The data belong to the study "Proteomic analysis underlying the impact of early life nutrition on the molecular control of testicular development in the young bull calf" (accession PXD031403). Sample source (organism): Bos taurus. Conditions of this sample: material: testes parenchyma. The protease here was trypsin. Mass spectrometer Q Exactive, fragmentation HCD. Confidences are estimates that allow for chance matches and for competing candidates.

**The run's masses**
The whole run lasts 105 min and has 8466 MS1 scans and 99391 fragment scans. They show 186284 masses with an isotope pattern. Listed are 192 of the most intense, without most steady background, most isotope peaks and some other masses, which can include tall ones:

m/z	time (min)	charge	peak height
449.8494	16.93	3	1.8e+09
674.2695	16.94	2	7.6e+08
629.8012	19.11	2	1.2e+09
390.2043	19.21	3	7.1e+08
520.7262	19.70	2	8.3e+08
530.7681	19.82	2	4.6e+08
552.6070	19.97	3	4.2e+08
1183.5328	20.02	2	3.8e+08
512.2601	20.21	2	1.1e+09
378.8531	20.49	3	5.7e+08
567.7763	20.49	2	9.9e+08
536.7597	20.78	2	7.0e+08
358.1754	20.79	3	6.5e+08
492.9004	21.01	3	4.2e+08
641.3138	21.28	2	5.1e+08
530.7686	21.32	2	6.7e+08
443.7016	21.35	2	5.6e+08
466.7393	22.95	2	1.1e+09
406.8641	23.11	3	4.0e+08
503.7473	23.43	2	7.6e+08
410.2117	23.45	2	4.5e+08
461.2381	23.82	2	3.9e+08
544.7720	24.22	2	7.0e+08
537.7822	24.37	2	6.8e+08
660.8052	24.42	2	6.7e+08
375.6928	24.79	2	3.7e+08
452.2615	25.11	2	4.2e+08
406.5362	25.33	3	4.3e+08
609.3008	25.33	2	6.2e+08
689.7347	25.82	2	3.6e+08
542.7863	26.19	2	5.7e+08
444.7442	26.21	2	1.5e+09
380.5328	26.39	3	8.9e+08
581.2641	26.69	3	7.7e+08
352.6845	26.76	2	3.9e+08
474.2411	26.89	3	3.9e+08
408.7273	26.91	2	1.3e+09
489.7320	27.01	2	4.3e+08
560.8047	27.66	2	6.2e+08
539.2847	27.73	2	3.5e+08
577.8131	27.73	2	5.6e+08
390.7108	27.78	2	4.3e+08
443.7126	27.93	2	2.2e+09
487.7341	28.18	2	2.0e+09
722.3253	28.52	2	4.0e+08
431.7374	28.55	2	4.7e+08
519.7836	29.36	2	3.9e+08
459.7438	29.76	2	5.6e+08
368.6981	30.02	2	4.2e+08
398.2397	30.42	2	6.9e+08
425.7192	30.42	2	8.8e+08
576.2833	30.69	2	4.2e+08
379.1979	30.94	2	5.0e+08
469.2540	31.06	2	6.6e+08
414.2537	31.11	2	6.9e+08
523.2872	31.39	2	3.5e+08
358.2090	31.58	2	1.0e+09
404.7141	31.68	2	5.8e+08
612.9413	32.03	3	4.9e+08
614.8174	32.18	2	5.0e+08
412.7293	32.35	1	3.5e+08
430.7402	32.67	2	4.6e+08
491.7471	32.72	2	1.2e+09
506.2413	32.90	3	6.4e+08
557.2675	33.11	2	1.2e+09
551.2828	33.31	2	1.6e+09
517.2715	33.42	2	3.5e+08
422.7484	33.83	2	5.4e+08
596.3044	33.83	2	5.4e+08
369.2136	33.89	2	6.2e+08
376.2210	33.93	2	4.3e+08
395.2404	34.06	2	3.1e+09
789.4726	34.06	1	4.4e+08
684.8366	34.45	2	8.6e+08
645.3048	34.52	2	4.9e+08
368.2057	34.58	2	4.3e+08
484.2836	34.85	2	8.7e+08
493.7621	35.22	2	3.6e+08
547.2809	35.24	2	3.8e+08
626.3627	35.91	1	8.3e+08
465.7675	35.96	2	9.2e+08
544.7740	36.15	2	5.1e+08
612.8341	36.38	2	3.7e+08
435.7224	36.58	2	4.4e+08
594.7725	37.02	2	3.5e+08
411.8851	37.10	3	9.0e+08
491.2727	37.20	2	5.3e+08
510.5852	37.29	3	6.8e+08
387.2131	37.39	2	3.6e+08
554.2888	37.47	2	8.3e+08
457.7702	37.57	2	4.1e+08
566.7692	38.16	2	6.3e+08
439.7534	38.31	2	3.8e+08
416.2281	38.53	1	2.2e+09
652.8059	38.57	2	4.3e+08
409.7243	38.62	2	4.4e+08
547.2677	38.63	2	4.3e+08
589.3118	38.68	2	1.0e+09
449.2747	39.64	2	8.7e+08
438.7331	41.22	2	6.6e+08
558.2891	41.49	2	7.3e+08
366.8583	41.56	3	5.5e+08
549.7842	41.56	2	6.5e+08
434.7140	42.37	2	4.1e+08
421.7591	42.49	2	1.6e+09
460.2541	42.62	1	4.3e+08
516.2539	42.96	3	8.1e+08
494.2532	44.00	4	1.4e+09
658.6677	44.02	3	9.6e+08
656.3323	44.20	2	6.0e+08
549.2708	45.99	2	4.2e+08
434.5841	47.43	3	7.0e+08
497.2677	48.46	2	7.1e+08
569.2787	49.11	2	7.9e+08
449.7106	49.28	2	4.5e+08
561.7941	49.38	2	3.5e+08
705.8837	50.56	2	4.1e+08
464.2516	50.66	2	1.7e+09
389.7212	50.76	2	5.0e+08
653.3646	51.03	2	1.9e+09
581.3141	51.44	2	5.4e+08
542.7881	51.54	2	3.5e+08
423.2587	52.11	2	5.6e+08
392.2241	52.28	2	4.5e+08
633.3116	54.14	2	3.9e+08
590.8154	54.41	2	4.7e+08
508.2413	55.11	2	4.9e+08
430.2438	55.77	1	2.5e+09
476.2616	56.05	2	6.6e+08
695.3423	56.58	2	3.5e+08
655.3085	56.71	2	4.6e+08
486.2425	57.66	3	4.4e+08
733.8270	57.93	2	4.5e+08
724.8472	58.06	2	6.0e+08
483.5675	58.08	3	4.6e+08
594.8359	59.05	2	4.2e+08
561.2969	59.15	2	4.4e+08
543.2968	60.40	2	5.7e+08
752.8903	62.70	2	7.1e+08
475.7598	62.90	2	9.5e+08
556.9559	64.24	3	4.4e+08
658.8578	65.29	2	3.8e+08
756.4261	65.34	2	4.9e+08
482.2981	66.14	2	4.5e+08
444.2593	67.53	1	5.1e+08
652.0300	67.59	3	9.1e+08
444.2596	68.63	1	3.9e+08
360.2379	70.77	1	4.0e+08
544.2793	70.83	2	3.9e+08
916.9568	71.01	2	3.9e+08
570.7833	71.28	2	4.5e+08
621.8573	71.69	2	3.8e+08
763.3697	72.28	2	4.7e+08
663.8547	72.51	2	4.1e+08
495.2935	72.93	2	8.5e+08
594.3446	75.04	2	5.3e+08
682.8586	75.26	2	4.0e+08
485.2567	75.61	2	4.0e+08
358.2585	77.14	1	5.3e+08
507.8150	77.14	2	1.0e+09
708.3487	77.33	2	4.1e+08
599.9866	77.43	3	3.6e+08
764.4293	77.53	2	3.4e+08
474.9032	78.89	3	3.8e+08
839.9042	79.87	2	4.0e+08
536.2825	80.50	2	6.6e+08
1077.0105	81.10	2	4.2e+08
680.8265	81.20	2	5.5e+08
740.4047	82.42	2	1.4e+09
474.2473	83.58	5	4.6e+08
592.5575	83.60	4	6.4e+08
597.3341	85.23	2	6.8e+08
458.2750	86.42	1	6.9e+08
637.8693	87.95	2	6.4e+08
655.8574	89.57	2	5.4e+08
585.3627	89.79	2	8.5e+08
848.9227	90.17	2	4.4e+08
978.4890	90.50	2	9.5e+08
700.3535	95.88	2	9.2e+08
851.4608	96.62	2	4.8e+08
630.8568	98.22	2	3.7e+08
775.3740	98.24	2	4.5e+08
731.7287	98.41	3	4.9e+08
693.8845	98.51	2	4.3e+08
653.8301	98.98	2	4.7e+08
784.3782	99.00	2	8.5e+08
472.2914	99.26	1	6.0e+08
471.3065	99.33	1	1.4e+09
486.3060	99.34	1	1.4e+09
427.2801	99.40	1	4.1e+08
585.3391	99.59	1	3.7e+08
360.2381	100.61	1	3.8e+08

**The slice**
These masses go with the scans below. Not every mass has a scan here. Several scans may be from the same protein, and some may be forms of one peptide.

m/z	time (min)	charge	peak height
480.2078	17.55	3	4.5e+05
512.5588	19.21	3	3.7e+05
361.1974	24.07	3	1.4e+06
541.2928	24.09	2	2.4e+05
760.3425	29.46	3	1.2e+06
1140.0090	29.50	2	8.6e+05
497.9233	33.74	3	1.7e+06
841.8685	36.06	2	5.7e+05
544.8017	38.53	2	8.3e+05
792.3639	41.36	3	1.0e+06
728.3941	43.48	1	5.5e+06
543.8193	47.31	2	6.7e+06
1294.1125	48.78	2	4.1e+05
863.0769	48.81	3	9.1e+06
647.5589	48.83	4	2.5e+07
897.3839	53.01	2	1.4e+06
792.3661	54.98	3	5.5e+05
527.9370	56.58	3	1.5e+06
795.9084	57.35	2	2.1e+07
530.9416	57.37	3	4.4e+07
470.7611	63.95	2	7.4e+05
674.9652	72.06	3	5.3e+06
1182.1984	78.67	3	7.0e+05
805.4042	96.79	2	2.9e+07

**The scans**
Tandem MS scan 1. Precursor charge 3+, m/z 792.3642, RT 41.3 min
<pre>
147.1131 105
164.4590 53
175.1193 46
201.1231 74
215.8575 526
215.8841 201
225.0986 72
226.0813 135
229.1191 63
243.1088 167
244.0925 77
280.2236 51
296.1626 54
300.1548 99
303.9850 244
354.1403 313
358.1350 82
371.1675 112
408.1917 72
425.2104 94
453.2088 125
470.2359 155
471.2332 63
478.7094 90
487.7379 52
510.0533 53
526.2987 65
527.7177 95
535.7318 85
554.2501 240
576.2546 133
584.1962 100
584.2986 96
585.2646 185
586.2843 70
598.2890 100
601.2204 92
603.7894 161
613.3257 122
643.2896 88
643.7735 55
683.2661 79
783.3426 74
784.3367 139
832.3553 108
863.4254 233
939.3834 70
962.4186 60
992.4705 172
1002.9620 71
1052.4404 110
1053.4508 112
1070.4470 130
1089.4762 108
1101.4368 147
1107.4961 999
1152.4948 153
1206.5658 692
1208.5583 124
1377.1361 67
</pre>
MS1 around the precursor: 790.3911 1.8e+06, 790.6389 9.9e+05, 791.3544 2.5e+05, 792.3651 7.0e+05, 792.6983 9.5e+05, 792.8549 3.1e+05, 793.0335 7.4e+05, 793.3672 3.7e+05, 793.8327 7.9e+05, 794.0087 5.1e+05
Best hit: QNQVQDNENVVN(+0.98)EYSSHLEK
Estimated confidence: 99%
Assigned peaks: 1107.50 (y9), 1206.57 (y10), 354.14 (b3-NH3), 554.25 (y9++), 863.43 (y7), 992.47 (y8), 243.11 (b2), 603.79 (y10++), 470.24 (b4), 1152.49 (b10-NH3), 226.08 (b2-NH3), 1070.45 (b9), 453.21 (b4-NH3), 613.33 (y5), 1053.45 (b9-H2O 13C), 371.17 (b3), 1052.44 (b9-H2O), 1089.48 (y9-H2O), 147.11 (y1), 598.29 (b5), 358.14 (internal QDN), 244.09 (internal QD), 225.10 (b2-H2O), 1002.96 (y17++), 939.38 (b8-NH3), 526.30 (y4), 487.74 (y8-H2O++)

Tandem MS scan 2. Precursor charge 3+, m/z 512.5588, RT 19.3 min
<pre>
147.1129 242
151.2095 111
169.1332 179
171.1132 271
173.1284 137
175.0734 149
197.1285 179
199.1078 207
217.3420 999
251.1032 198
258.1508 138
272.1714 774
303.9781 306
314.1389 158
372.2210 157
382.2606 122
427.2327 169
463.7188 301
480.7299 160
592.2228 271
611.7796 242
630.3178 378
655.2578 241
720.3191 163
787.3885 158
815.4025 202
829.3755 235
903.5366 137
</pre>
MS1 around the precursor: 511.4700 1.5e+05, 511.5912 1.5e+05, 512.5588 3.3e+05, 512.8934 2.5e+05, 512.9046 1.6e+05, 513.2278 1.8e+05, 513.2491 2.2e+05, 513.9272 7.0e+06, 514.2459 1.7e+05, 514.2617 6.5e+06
Best hit: PTDYDEGQDDRPK
Estimated confidence: 99%
Assigned peaks: 630.32 (y5), 463.72 (y8-H2O++), 171.11 (a2), 592.22 (b5), 147.11 (y1), 611.78 (y10++), 199.11 (b2), 815.40 (y7), 314.14 (b3), 258.15 (y4++)

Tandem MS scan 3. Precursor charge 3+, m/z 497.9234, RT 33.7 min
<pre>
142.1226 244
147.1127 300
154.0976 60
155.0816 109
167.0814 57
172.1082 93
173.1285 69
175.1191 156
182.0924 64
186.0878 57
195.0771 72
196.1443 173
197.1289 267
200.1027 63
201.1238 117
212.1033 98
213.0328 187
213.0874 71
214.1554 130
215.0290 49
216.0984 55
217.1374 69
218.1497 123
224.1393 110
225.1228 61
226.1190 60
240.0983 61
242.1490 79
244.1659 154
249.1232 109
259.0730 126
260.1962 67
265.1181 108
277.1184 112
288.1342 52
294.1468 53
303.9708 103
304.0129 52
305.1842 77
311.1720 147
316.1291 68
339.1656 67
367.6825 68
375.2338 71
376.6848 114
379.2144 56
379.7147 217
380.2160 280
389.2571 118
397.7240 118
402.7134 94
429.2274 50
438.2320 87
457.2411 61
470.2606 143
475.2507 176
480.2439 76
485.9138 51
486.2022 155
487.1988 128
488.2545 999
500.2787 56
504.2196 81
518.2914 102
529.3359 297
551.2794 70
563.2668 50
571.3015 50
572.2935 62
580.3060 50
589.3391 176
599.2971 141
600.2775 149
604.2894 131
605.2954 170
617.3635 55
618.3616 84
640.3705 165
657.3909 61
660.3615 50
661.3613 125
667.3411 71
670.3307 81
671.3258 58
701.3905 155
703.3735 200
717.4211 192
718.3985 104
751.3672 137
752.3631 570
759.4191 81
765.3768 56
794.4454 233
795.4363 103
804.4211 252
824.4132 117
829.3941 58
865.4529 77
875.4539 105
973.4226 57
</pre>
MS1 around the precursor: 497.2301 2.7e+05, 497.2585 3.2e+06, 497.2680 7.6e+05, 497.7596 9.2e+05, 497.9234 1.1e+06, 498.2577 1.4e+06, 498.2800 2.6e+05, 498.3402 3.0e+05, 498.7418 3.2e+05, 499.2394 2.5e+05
Best hit: QGFGNIATNAEGK(+57.02)K
Estimated confidence: 70%
Assigned peaks: 147.11 (y1), 804.42 (y7), 703.37 (y6), 600.28 (b6-NH3), 599.30 (b6-H2O), 875.45 (y8), 518.29 (y4), 402.71 (y7++), 438.23 (y8++), 670.33 (b7-H2O), 504.22 (b5), 316.13 (b3-NH3), 186.09 (b2), 500.28 (y4-H2O), 429.23 (y8-H2O++), 571.30 (y11-H2O++), 580.31 (y11++)

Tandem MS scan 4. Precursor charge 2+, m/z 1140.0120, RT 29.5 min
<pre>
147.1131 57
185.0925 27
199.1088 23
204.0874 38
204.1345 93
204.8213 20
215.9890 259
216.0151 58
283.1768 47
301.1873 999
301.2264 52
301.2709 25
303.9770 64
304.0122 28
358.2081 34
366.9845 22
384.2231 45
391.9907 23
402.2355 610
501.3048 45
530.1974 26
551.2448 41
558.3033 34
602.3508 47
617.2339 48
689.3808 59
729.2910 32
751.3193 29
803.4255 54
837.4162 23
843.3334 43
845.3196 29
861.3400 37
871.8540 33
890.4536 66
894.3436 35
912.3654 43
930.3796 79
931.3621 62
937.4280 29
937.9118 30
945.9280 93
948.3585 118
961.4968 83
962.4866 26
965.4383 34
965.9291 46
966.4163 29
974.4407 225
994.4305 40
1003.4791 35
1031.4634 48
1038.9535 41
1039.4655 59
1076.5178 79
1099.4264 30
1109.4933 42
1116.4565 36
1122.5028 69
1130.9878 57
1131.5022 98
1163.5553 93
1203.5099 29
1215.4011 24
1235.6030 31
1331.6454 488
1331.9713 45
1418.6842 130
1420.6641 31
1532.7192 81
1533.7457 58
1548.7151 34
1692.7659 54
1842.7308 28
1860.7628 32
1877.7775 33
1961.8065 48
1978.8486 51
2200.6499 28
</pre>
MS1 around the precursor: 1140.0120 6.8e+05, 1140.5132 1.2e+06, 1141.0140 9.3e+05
Best hit: TTEGPTC(+57.02)NSPASDASNSTVTPGK
Estimated confidence: 99%
Assigned peaks: 301.19 (y3), 402.24 (y4), 1331.65 (y14), 974.44 (y20++), 1418.68 (y15), 1131.50 (prec-NH3++), 945.93 (y19++), 1163.56 (y12), 204.13 (y2), 961.50 (y10), 1532.72 (y16), 1076.52 (y11), 890.45 (y9), 689.38 (y7), 147.11 (y1), 803.43 (y8), 1692.77 (y17), 1978.85 (b20), 1961.81 (b20-NH3), 602.35 (y6), 283.18 (y3-H2O), 965.93 (y20-NH3++), 384.22 (y4-H2O), 501.30 (y5), 843.33 (b8-H2O), 1038.95 (y21++), 861.34 (b8), 1116.46 (b11), 965.44 (y20-H2O++), 1877.78 (b19), 729.29 (b7-H2O), 1860.76 (b19-NH3), 1099.43 (b11-NH3), 185.09 (b2-H2O), 199.11 (internal PT)

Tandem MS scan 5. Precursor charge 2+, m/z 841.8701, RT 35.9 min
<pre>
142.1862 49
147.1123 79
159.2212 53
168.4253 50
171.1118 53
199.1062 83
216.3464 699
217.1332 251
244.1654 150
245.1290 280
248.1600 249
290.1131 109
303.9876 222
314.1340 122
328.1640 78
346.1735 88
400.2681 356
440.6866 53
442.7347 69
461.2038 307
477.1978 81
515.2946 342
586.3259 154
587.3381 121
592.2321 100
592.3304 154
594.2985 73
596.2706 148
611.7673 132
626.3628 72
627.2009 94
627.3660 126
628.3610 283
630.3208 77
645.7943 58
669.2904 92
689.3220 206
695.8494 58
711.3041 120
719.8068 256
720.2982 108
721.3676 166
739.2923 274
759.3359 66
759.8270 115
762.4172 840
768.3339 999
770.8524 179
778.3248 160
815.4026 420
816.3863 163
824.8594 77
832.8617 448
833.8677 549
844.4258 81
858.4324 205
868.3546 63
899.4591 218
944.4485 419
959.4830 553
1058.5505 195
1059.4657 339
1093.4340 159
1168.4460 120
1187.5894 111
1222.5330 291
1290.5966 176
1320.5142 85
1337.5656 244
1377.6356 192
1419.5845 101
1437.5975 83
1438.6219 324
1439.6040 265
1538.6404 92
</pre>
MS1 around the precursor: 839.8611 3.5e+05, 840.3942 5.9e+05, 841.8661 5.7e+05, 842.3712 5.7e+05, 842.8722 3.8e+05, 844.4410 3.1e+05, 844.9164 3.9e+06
Compared with scan 2, this peptide measures about 147.07 Da heavier. Shared peaks include scan 2's y1, y5, y7 and y10++. Shifted by that mass: scan 2's b2 to 346.17 (b3 here), b3 to 461.20 (b4 here), b5 to 739.29 (b6 here).
Best hit: FPTDYDEGQDDRPK
Estimated confidence: 99%
Assigned peaks: 768.33 (y13++), 832.86 (prec-H2O++), 815.40 (y7), 944.45 (y8), 400.27 (y3), 515.29 (y4), 1059.47 (y9), 1438.62 (y12), 461.20 (b4), 1222.53 (y10), 245.13 (b2), 739.29 (b6), 719.81 (y12++), 217.13 (a2), 1337.57 (y11), 244.17 (y2), 611.77 (y10++), 314.13 (internal PTD), 1168.45 (b10), 711.30 (y12-NH3++), 759.83 (y13-NH3++), 720.30 (b12++), 669.29 (y11++), 346.17 (b3), 199.11 (internal PT), 477.20 (internal PTDY), 147.11 (y1), 328.16 (b3-H2O), 630.32 (y5), 759.34 (y13-H2O++), 171.11 (internal PT-CO)

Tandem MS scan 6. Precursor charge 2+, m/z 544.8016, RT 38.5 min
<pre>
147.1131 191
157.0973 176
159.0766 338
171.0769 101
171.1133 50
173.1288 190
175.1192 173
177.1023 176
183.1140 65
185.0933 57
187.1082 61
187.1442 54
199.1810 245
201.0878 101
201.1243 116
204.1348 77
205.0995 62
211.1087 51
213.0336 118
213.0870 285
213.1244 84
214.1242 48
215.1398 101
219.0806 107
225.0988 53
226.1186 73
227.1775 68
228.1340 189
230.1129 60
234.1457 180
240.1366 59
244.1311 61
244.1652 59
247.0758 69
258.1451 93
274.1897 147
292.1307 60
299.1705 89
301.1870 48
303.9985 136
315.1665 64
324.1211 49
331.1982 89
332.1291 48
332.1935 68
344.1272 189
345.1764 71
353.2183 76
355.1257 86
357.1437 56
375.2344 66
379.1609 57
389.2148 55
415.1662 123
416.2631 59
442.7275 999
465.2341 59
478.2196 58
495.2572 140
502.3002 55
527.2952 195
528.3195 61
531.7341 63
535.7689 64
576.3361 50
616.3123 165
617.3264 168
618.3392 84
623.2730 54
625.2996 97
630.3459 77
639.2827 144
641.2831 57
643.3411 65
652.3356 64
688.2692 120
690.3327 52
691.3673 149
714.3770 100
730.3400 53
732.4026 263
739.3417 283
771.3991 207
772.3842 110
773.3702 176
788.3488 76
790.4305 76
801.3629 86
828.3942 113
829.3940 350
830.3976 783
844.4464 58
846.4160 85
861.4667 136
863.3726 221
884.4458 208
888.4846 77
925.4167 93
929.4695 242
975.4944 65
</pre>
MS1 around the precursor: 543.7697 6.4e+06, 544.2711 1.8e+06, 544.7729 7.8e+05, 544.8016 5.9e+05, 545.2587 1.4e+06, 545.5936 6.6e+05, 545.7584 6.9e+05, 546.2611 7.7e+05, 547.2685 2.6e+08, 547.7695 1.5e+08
Best hit: LNAVDLSTQK
Estimated confidence: 90%
Assigned peaks: 147.11 (y1), 228.13 (b2), 691.37 (y6), 495.26 (b5-H2O), 861.47 (y8), 258.15 (y2-NH3), 299.17 (b3), 790.43 (y7), 844.45 (y8-NH3), 211.11 (b2-NH3), 576.34 (y5)

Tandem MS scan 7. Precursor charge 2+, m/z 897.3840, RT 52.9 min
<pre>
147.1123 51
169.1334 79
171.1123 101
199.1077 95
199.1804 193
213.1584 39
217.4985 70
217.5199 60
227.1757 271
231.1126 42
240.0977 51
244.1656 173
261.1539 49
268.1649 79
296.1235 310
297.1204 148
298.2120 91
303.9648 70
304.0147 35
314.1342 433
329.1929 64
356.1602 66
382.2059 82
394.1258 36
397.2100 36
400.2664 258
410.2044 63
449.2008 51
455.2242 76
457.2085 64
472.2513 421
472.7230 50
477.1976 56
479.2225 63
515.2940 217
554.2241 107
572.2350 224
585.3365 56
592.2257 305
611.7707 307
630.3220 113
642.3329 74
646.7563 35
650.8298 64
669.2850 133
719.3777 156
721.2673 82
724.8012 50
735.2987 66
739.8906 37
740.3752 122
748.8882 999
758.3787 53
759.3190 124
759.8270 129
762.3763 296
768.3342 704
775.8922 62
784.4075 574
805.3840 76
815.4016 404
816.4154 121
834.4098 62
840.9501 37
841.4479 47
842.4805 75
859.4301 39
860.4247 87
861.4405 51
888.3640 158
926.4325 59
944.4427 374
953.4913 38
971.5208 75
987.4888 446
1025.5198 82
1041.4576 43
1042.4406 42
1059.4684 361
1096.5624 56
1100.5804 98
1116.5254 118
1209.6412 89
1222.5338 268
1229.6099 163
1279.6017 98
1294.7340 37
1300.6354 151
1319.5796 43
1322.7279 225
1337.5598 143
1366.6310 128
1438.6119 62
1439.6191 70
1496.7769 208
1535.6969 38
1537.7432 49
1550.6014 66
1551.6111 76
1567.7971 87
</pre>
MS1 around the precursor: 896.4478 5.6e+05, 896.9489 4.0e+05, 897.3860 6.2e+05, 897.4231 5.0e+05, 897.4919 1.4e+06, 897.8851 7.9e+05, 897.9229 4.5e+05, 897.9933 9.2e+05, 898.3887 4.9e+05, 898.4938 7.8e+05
Against scan 5, this peptide measures about 111.03 Da heavier. Recurring here: that scan's y8, y9, y10, y10++, y11, y11++, y12 and y13++. Moved by the same mass: that scan's b2 to 356.16 (b3 here), b3 to 457.21 (b4 here), b4 to 572.24 (b5 here).
Best hit: (-17.03)-QFPTDYDEGQDDRPK
Estimated confidence: 99%
Assigned peaks: 768.33 (y13++), 314.13 (internal PTD), 815.40 (y7), 944.44 (y8), 1059.47 (y9), 296.12 (internal PTD-H2O), 611.77 (y10++), 592.23 (internal PTDYD), 1222.53 (y10), 400.27 (y3), 572.24 (b5), 515.29 (y4), 244.17 (y2), 1337.56 (y11), 669.29 (y11++), 759.83 (y13-NH3++), 740.38 (y6-H2O), 630.32 (y5), 554.22 (b5-H2O), 721.27 (internal PTDYDE), 1551.61 (b13 13C), 1439.62 (y12 13C), 735.30 (b6), 356.16 (b3), 1550.60 (b13), 457.21 (b4), 1438.61 (y12), 926.43 (y8-H2O), 477.20 (internal PTDY), 758.38 (y6), 147.11 (y1), 472.72 (y8++), 1041.46 (y9-H2O), 1042.44 (y9-NH3), 231.11 (a2), 394.13 (internal DYD)
Probable co-eluting peptide: LIAPVAEEETRIPNNK/2 at m/z 897.49, with 227.18 (b2), 261.15 (y2), 298.21 (b3), 472.25 (y4), 585.34 (y5), 842.48 (y7), 971.52 (y8), 1209.64 (b11), 1229.61 (y10), 1322.73 (b12), 1496.78 (y13), 1567.80 (y14)

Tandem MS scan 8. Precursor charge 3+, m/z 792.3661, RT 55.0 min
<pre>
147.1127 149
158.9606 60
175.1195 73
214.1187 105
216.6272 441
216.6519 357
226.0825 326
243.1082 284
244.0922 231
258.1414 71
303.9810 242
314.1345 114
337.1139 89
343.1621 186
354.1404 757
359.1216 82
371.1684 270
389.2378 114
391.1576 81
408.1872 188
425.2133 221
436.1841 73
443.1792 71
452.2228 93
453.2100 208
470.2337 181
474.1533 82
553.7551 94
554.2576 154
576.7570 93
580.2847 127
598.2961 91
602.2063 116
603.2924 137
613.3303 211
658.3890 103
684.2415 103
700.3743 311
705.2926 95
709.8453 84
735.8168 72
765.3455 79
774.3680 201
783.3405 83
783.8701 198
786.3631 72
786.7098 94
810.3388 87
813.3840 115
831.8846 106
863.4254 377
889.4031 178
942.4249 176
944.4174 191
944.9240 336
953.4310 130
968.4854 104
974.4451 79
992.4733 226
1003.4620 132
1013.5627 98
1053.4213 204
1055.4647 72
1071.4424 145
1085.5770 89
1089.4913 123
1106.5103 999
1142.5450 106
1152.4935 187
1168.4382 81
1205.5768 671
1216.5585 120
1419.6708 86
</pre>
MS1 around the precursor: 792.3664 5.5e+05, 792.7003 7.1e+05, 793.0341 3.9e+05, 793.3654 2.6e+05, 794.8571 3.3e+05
The same precursor as scan 1, but 14 min later. A modification may sit on another residue here, which would move the fragments between the two sites. Shared peaks include that scan's b2, b3, b4, b5, y1, y5, y7 and y8.
Best hit: QNQVQDN(+0.98)ENVVNEYSSHLEK
Estimated confidence: 80%
Other candidates: QNQVQDNEN(+0.98)VVNEYSSHLEK [15%]
Assigned peaks, taking the likeliest candidate: 1106.51 (y9), 354.14 (b3-NH3), 1205.58 (y10), 863.43 (y7), 944.92 (y16-NH3++), 226.08 (b2-NH3), 700.37 (y6), 243.11 (b2), 371.17 (b3), 244.09 (internal QD), 992.47 (y8), 425.21 (internal SSHL), 613.33 (y5), 453.21 (b4-NH3), 1053.42 (b9-H2O), 774.37 (y13++), 944.42 (y16-H2O++), 1152.49 (b10-H2O), 343.16 (internal VQD), 470.23 (b4), 889.40 (y15++), 147.11 (y1), 1071.44 (b9), 603.29 (y10++), 953.43 (y16++), 580.28 (b5-H2O), 1089.49 (y9-NH3), 389.24 (y3), 831.88 (y14++), 214.12 (internal NV), 553.76 (y9++), 452.22 (b4-H2O), 598.30 (b5), 810.34 (b7-H2O), 709.85 (y12++), 359.12 (internal QDN(+0.98)), 974.45 (y8-H2O), 786.36 (prec-H2O+++), 258.14 (y2-H2O)

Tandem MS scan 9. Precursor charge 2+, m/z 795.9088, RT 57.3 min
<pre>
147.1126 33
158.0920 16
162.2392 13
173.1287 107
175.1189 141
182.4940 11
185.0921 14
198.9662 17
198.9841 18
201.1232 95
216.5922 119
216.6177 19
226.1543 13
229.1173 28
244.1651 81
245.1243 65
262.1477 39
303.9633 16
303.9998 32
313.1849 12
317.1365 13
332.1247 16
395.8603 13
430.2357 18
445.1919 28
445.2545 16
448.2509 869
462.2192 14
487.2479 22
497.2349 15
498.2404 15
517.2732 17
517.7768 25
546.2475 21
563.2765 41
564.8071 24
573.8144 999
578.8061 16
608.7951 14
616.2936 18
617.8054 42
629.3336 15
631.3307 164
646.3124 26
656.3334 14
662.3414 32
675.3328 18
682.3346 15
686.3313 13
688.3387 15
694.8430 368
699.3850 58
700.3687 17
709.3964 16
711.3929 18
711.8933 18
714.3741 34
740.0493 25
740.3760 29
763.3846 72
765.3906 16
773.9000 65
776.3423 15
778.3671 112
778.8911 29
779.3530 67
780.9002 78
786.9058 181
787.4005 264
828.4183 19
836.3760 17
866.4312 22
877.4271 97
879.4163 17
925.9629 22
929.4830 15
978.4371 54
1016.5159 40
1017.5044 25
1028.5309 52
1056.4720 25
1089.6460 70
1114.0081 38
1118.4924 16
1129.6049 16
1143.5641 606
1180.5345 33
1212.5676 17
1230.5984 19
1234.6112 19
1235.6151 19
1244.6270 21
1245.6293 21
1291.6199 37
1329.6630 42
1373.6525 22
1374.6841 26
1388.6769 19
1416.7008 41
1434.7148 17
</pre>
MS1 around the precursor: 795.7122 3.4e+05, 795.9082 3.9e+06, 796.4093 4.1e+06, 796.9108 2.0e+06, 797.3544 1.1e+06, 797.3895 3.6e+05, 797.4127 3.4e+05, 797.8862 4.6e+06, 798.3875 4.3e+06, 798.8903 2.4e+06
Best hit: SIEDLRNTVDSVSR
Estimated confidence: 99%
Assigned peaks: 573.81 (y10++), 448.25 (y4), 1143.56 (b10), 787.40 (prec-NH3++), 786.91 (prec-H2O++), 631.33 (y11++), 175.12 (y1), 173.13 (a2), 877.43 (y8), 201.12 (b2), 763.38 (y7), 245.12 (y2-NH3), 1028.53 (b9), 1329.66 (b12), 1416.70 (b13), 563.28 (y5), 1016.52 (y9-NH3), 262.15 (y2), 714.37 (b6), 662.34 (y6), 445.19 (b4), 229.12 (internal DL), 564.81 (y10-H2O++), 1373.65 (y12-NH3), 1245.63 (y11-NH3 13C), 1244.63 (y11-NH3), 546.25 (y5-NH3), 828.42 (b7), 1230.60 (b11), 430.24 (y4-H2O), 517.27 (y9++), 1212.57 (b11-H2O), 158.09 (y1-NH3), 1129.60 (y10-NH3), 929.48 (b8), 656.33 (b12-H2O++)

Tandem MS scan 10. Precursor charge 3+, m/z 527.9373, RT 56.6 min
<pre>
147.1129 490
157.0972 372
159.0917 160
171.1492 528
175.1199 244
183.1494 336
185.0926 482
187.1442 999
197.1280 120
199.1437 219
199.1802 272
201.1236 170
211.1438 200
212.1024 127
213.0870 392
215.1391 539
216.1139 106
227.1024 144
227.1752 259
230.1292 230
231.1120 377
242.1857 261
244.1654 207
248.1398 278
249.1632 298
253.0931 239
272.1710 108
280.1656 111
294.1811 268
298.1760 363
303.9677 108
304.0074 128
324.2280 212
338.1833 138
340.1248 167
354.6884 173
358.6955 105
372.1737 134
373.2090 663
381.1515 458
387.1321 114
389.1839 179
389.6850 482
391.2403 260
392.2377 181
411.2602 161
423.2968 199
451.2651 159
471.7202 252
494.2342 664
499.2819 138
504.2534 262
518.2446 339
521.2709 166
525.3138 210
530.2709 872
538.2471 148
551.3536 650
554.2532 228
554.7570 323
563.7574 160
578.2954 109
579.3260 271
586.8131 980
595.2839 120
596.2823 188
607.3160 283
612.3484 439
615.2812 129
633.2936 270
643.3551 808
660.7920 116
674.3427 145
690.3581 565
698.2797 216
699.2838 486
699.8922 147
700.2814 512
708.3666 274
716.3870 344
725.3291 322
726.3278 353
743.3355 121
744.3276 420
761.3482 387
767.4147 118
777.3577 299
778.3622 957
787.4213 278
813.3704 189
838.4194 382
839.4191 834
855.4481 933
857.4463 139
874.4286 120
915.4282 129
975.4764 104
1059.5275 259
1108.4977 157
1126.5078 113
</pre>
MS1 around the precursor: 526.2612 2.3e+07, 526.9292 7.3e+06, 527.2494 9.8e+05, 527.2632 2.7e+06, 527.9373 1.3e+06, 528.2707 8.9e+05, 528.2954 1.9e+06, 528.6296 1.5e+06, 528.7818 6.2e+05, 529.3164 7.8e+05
Best hit: DHQIITIQEMPEK
Estimated confidence: 99%
Assigned peaks: 494.23 (b4), 373.21 (y3), 690.36 (b6-H2O), 147.11 (y1), 381.15 (b3), 744.33 (y6-NH3), 761.35 (y6), 607.32 (b5), 708.37 (b6), 579.33 (a5), 633.29 (y5), 504.25 (y4), 253.09 (b2), 354.69 (b6++), 372.17 (y6-H2O++), 615.28 (y5-H2O), 743.34 (y6-H2O), 874.43 (y7), 975.48 (y8)

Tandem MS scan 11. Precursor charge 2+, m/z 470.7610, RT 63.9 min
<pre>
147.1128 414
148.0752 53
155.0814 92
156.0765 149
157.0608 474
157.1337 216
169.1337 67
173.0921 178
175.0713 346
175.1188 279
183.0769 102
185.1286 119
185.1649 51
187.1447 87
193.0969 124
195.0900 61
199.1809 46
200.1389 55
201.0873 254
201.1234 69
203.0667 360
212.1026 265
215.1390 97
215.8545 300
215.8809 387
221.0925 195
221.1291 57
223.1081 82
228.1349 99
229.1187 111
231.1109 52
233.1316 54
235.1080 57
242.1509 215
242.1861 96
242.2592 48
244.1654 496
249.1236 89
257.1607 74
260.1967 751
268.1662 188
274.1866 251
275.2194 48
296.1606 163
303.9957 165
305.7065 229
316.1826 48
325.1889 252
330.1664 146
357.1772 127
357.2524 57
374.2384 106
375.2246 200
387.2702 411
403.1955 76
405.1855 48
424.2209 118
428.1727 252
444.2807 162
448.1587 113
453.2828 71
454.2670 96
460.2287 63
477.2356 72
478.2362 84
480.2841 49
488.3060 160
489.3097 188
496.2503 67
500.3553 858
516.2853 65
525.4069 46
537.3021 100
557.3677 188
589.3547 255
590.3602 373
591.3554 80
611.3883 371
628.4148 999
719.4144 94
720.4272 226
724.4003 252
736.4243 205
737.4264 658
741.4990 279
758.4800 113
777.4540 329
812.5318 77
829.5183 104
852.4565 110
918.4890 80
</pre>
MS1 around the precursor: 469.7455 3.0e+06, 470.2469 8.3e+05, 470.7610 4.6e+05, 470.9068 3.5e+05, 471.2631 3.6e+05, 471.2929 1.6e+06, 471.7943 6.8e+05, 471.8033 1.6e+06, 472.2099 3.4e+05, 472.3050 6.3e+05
Best hit: YGYLSLPK
Estimated confidence: 90%
Assigned peaks: 244.17 (y2), 147.11 (y1), 777.45 (y7), 720.43 (y6), 221.09 (b2), 557.37 (y5), 444.28 (y4), 193.10 (a2), 357.25 (y3)

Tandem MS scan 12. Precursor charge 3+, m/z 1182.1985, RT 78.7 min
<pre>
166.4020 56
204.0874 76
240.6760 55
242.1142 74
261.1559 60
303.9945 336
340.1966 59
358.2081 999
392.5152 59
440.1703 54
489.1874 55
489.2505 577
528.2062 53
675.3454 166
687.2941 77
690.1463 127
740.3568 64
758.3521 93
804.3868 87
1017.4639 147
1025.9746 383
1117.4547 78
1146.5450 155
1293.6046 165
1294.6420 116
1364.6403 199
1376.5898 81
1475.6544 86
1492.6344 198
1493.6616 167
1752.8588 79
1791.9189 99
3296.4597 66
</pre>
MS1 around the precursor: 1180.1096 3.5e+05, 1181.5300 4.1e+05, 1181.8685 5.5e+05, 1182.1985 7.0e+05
Best hit: ALQGEATSSTSSEDQPGSTNTEAFDNLESVMPNK with an M+2 precursor
Estimated confidence: 90%
Assigned peaks: 358.21 (y3), 489.25 (y4), 1025.97 (y19++), 1364.64 (y12), 1492.63 (b15), 675.35 (y6), 1293.60 (y11), 1146.55 (y10), 1017.46 (y19-NH3++), 804.39 (y7), 1475.65 (y13-H2O), 242.11 (internal PGS), 740.36 (b8-H2O), 261.16 (y2), 340.20 (y3-H2O)

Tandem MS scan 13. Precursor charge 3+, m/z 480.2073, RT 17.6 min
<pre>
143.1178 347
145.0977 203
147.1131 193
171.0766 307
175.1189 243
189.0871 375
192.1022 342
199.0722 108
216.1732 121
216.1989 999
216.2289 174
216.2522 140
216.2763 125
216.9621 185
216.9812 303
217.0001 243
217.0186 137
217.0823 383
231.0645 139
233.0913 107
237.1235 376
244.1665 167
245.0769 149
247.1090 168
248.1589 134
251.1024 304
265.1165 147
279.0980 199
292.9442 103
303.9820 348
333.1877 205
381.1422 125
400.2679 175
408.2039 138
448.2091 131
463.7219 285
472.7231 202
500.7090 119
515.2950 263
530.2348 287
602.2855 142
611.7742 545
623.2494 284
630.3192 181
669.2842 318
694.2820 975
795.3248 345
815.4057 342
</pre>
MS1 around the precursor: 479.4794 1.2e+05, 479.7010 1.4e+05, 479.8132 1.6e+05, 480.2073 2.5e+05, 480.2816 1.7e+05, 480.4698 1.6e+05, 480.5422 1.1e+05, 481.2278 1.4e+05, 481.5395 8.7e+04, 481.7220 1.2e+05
Relative to scan 2, this peptide measures about 97.05 Da lighter. Shared peaks include that scan's y1, y5, y7 and y10++. Moved by the same mass: that scan's b3 to 217.08 (b2 here).
Best hit: TDYDEGQDDRPK
Estimated confidence: 99%
Assigned peaks: 611.77 (y10++), 217.08 (b2), 189.09 (a2), 815.41 (y7), 669.28 (y11++), 530.23 (y9++), 463.72 (y8-H2O++), 515.30 (y4), 472.72 (y8++), 147.11 (y1), 630.32 (y5), 400.27 (y3), 244.17 (y2), 408.20 (y7++), 199.07 (b2-H2O)

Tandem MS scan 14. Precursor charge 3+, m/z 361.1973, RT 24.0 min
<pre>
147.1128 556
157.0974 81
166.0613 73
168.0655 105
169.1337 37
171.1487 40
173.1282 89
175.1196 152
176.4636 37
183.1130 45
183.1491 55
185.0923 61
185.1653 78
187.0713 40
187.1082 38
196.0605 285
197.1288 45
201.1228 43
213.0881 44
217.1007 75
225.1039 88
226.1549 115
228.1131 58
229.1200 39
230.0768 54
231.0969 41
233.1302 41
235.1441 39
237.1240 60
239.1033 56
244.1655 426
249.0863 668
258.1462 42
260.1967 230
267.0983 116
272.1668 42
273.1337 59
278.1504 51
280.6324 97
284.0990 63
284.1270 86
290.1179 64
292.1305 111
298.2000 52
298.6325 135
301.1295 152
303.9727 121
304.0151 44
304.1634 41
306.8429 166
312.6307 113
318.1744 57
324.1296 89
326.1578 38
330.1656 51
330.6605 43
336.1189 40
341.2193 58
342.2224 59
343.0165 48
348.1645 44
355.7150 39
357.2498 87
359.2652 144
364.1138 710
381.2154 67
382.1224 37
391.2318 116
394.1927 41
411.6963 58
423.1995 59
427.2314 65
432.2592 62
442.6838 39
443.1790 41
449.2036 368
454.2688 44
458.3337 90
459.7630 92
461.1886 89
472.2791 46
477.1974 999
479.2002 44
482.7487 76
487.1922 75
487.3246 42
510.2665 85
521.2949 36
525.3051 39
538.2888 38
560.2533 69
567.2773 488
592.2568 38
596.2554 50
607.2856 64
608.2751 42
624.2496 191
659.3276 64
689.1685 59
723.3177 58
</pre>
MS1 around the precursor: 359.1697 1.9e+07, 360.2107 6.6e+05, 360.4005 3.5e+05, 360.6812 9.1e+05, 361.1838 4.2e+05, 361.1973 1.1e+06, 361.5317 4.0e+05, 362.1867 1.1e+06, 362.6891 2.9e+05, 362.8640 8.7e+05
Best hit: YHADHVVLK
Estimated confidence: 99%
Assigned peaks: 147.11 (y1), 260.20 (y2), 624.25 (b5), 306.84 (y8+++), 301.13 (b2), 359.27 (y3), 391.23 (y7++), 312.63 (b5++), 459.76 (y8++), 458.33 (y4), 487.19 (b4), 273.13 (a2), 723.32 (b6), 411.70 (b7++), 298.20 (y5++), 596.26 (a5), 355.72 (y6++)

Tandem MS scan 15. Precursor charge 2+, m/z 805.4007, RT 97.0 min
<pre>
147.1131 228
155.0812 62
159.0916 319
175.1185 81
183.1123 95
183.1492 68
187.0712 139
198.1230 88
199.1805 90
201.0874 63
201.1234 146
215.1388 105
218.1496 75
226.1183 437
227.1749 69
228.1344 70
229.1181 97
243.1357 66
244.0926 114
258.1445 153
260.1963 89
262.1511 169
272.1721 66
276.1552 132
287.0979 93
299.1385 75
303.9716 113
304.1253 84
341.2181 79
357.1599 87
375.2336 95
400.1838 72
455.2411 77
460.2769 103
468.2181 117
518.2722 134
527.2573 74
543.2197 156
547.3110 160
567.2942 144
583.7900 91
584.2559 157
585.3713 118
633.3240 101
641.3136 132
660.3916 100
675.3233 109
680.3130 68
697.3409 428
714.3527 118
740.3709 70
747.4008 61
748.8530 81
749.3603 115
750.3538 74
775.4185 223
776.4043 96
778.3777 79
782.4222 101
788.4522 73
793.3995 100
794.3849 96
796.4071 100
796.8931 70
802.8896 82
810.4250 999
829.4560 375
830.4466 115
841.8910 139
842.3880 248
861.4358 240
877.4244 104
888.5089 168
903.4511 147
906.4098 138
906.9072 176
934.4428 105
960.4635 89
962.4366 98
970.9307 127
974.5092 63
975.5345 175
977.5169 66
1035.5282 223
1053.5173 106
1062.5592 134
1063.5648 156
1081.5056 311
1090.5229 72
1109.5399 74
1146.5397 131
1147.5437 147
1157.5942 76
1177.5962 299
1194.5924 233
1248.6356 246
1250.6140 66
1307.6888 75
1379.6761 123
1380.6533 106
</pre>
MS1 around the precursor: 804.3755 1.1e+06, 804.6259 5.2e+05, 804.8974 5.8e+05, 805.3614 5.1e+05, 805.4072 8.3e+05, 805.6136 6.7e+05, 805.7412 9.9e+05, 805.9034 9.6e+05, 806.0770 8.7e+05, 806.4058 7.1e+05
Best hit: KC(+57.02)MSQSLDLSELAK
Estimated confidence: 90%
Assigned peaks: 147.11 (y1), 775.42 (y7), 975.53 (y9), 888.51 (y8), 547.31 (y5), 201.12 (y2-NH3), 460.28 (y4), 660.39 (y6), 218.15 (y2), 796.89 (prec-NH3++)

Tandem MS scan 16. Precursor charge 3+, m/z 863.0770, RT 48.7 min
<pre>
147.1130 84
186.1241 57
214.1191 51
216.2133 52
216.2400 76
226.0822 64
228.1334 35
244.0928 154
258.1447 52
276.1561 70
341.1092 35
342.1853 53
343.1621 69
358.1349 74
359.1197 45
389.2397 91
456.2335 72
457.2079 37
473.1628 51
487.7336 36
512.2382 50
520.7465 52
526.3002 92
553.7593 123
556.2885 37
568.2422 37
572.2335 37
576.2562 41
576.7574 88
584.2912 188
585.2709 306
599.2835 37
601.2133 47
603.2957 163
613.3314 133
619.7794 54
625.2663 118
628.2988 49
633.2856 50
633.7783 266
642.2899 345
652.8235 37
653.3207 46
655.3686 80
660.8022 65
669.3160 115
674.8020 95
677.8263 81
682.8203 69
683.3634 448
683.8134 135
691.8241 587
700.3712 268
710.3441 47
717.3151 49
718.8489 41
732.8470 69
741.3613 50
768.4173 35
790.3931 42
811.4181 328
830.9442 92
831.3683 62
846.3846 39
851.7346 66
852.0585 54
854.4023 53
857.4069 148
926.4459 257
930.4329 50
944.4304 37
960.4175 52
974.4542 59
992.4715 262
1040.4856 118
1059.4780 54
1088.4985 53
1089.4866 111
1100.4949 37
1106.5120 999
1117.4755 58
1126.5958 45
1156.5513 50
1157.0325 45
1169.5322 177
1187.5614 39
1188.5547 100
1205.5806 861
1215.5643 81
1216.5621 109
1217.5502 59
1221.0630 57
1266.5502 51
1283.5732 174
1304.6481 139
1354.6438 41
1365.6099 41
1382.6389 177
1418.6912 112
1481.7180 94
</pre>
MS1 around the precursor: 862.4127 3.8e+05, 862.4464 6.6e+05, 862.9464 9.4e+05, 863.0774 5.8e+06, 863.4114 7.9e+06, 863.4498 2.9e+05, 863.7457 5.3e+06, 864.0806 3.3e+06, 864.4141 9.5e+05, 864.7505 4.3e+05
Relative to scan 1, the neutral mass is about 212.14 Da heavier. Shared peaks include scan 1's y1, y4, y5 and y8. Moved by the same mass: that scan's y10 to 1418.69 (y12 here).
Best hit: GRQNQVQDNENVVNEYSSHLEK
Estimated confidence: 99%
Assigned peaks: 1106.51 (y9), 1205.58 (y10), 691.82 (b12++), 683.36 (b6), 642.29 (b11++), 811.42 (b7), 585.27 (b10++), 700.37 (y6), 633.78 (b11-NH3++), 992.47 (y8), 926.45 (b8), 584.29 (b5), 1382.64 (b12), 1169.53 (b10), 1283.57 (b11), 603.30 (y10++), 244.09 (internal QD), 857.41 (prec-NH3+++), 1304.65 (y11), 613.33 (y5), 553.76 (y9++), 1040.49 (b9), 1418.69 (y12), 1089.49 (y9-NH3), 1188.55 (y10-NH3), 1481.72 (b13), 526.30 (y4), 389.24 (y3), 576.76 (b10-NH3++), 147.11 (y1), 655.37 (a6), 358.13 (internal QDN), 456.23 (b4), 276.16 (y2), 343.16 (internal VQD), 682.82 (b12-H2O++), 732.85 (b13-NH3++), 974.45 (y8-H2O), 1221.06 (b21++), 186.12 (internal NV-CO), 342.19 (b3), 1088.50 (y9-H2O), 258.14 (y2-H2O), 520.75 (b9++), 1266.55 (b11-NH3), 473.16 (internal DNEN), 214.12 (internal NV), 1156.55 (b20++), 512.24 (b9-NH3++), 741.36 (b13++), 633.29 (b11-H2O++), 653.32 (y11++ 13C), 359.12 (internal DNE), 1365.61 (b12-NH3), 1354.64 (a12), 1187.56 (y20++), 944.43 (b16++), 457.21 (internal VQDN), 652.82 (y11++), 487.73 (y8-H2O++), 341.11 (internal DNE-H2O), 228.13 (internal QV)

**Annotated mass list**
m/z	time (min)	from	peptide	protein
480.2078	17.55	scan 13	TDYDEGQDDRPK	FGB
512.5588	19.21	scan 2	PTDYDEGQDDRPK	FGB
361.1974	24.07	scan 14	YHADHVVLK	CTNNAL1
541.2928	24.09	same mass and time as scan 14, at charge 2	YHADHVVLK	CTNNAL1
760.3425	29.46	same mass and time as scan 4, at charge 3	TTEGPTC(+57.02)NSPASDASNSTVTPGK	ADAR
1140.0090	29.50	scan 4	TTEGPTC(+57.02)NSPASDASNSTVTPGK	ADAR
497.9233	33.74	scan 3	QGFGNIATNAEGK(+57.02)K (uncertain)	FGB, if the peptide is right
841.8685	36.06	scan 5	FPTDYDEGQDDRPK	FGB
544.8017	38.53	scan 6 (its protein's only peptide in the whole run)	LNAVDLSTQK	OLFML2B (rests on one peptide)
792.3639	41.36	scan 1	QNQVQDNENVVN(+0.98)EYSSHLEK	FGB
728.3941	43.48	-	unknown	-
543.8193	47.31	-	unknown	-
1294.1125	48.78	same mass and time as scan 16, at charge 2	GRQNQVQDNENVVNEYSSHLEK	FGB
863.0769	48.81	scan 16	GRQNQVQDNENVVNEYSSHLEK	FGB
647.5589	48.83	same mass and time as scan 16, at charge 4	GRQNQVQDNENVVNEYSSHLEK	FGB
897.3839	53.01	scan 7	(-17.03)-QFPTDYDEGQDDRPK	FGB
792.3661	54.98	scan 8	QNQVQDN(+0.98)ENVVNEYSSHLEK (site uncertain)	FGB
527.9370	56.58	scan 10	DHQIITIQEMPEK	MCM3
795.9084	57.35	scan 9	SIEDLRNTVDSVSR	FGB
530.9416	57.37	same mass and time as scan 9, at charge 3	SIEDLRNTVDSVSR	FGB
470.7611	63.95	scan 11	YGYLSLPK	CTNNAL1
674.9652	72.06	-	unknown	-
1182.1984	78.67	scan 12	ALQGEATSSTSSEDQPGSTNTEAFDNLESVMPNK with an M+2 precursor	ADAR
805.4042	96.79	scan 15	KC(+57.02)MSQSLDLSELAK	GIT1

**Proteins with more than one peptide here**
- Scans 1, 2, 5, 7, 8, 9, 13 and 16: 7 peptides of Fibrinogen beta chain (FGB, P02676). These scans cover residues 1-15, 103-116 and 134-155 of its 468 residues. Scan 3 may belong here too.
- Scans 4 and 12: 2 peptides of Double-stranded RNA-specific adenosine deaminase (ADAR, A0A3Q1LRE3). These scans cover residues 306-328 and 599-632 of its 1120 residues.
- Scans 11 and 14: 2 peptides of Alpha-catulin (CTNNAL1, A0AAA9S1B7). These scans cover residues 411-419 and 534-541 of its 729 residues.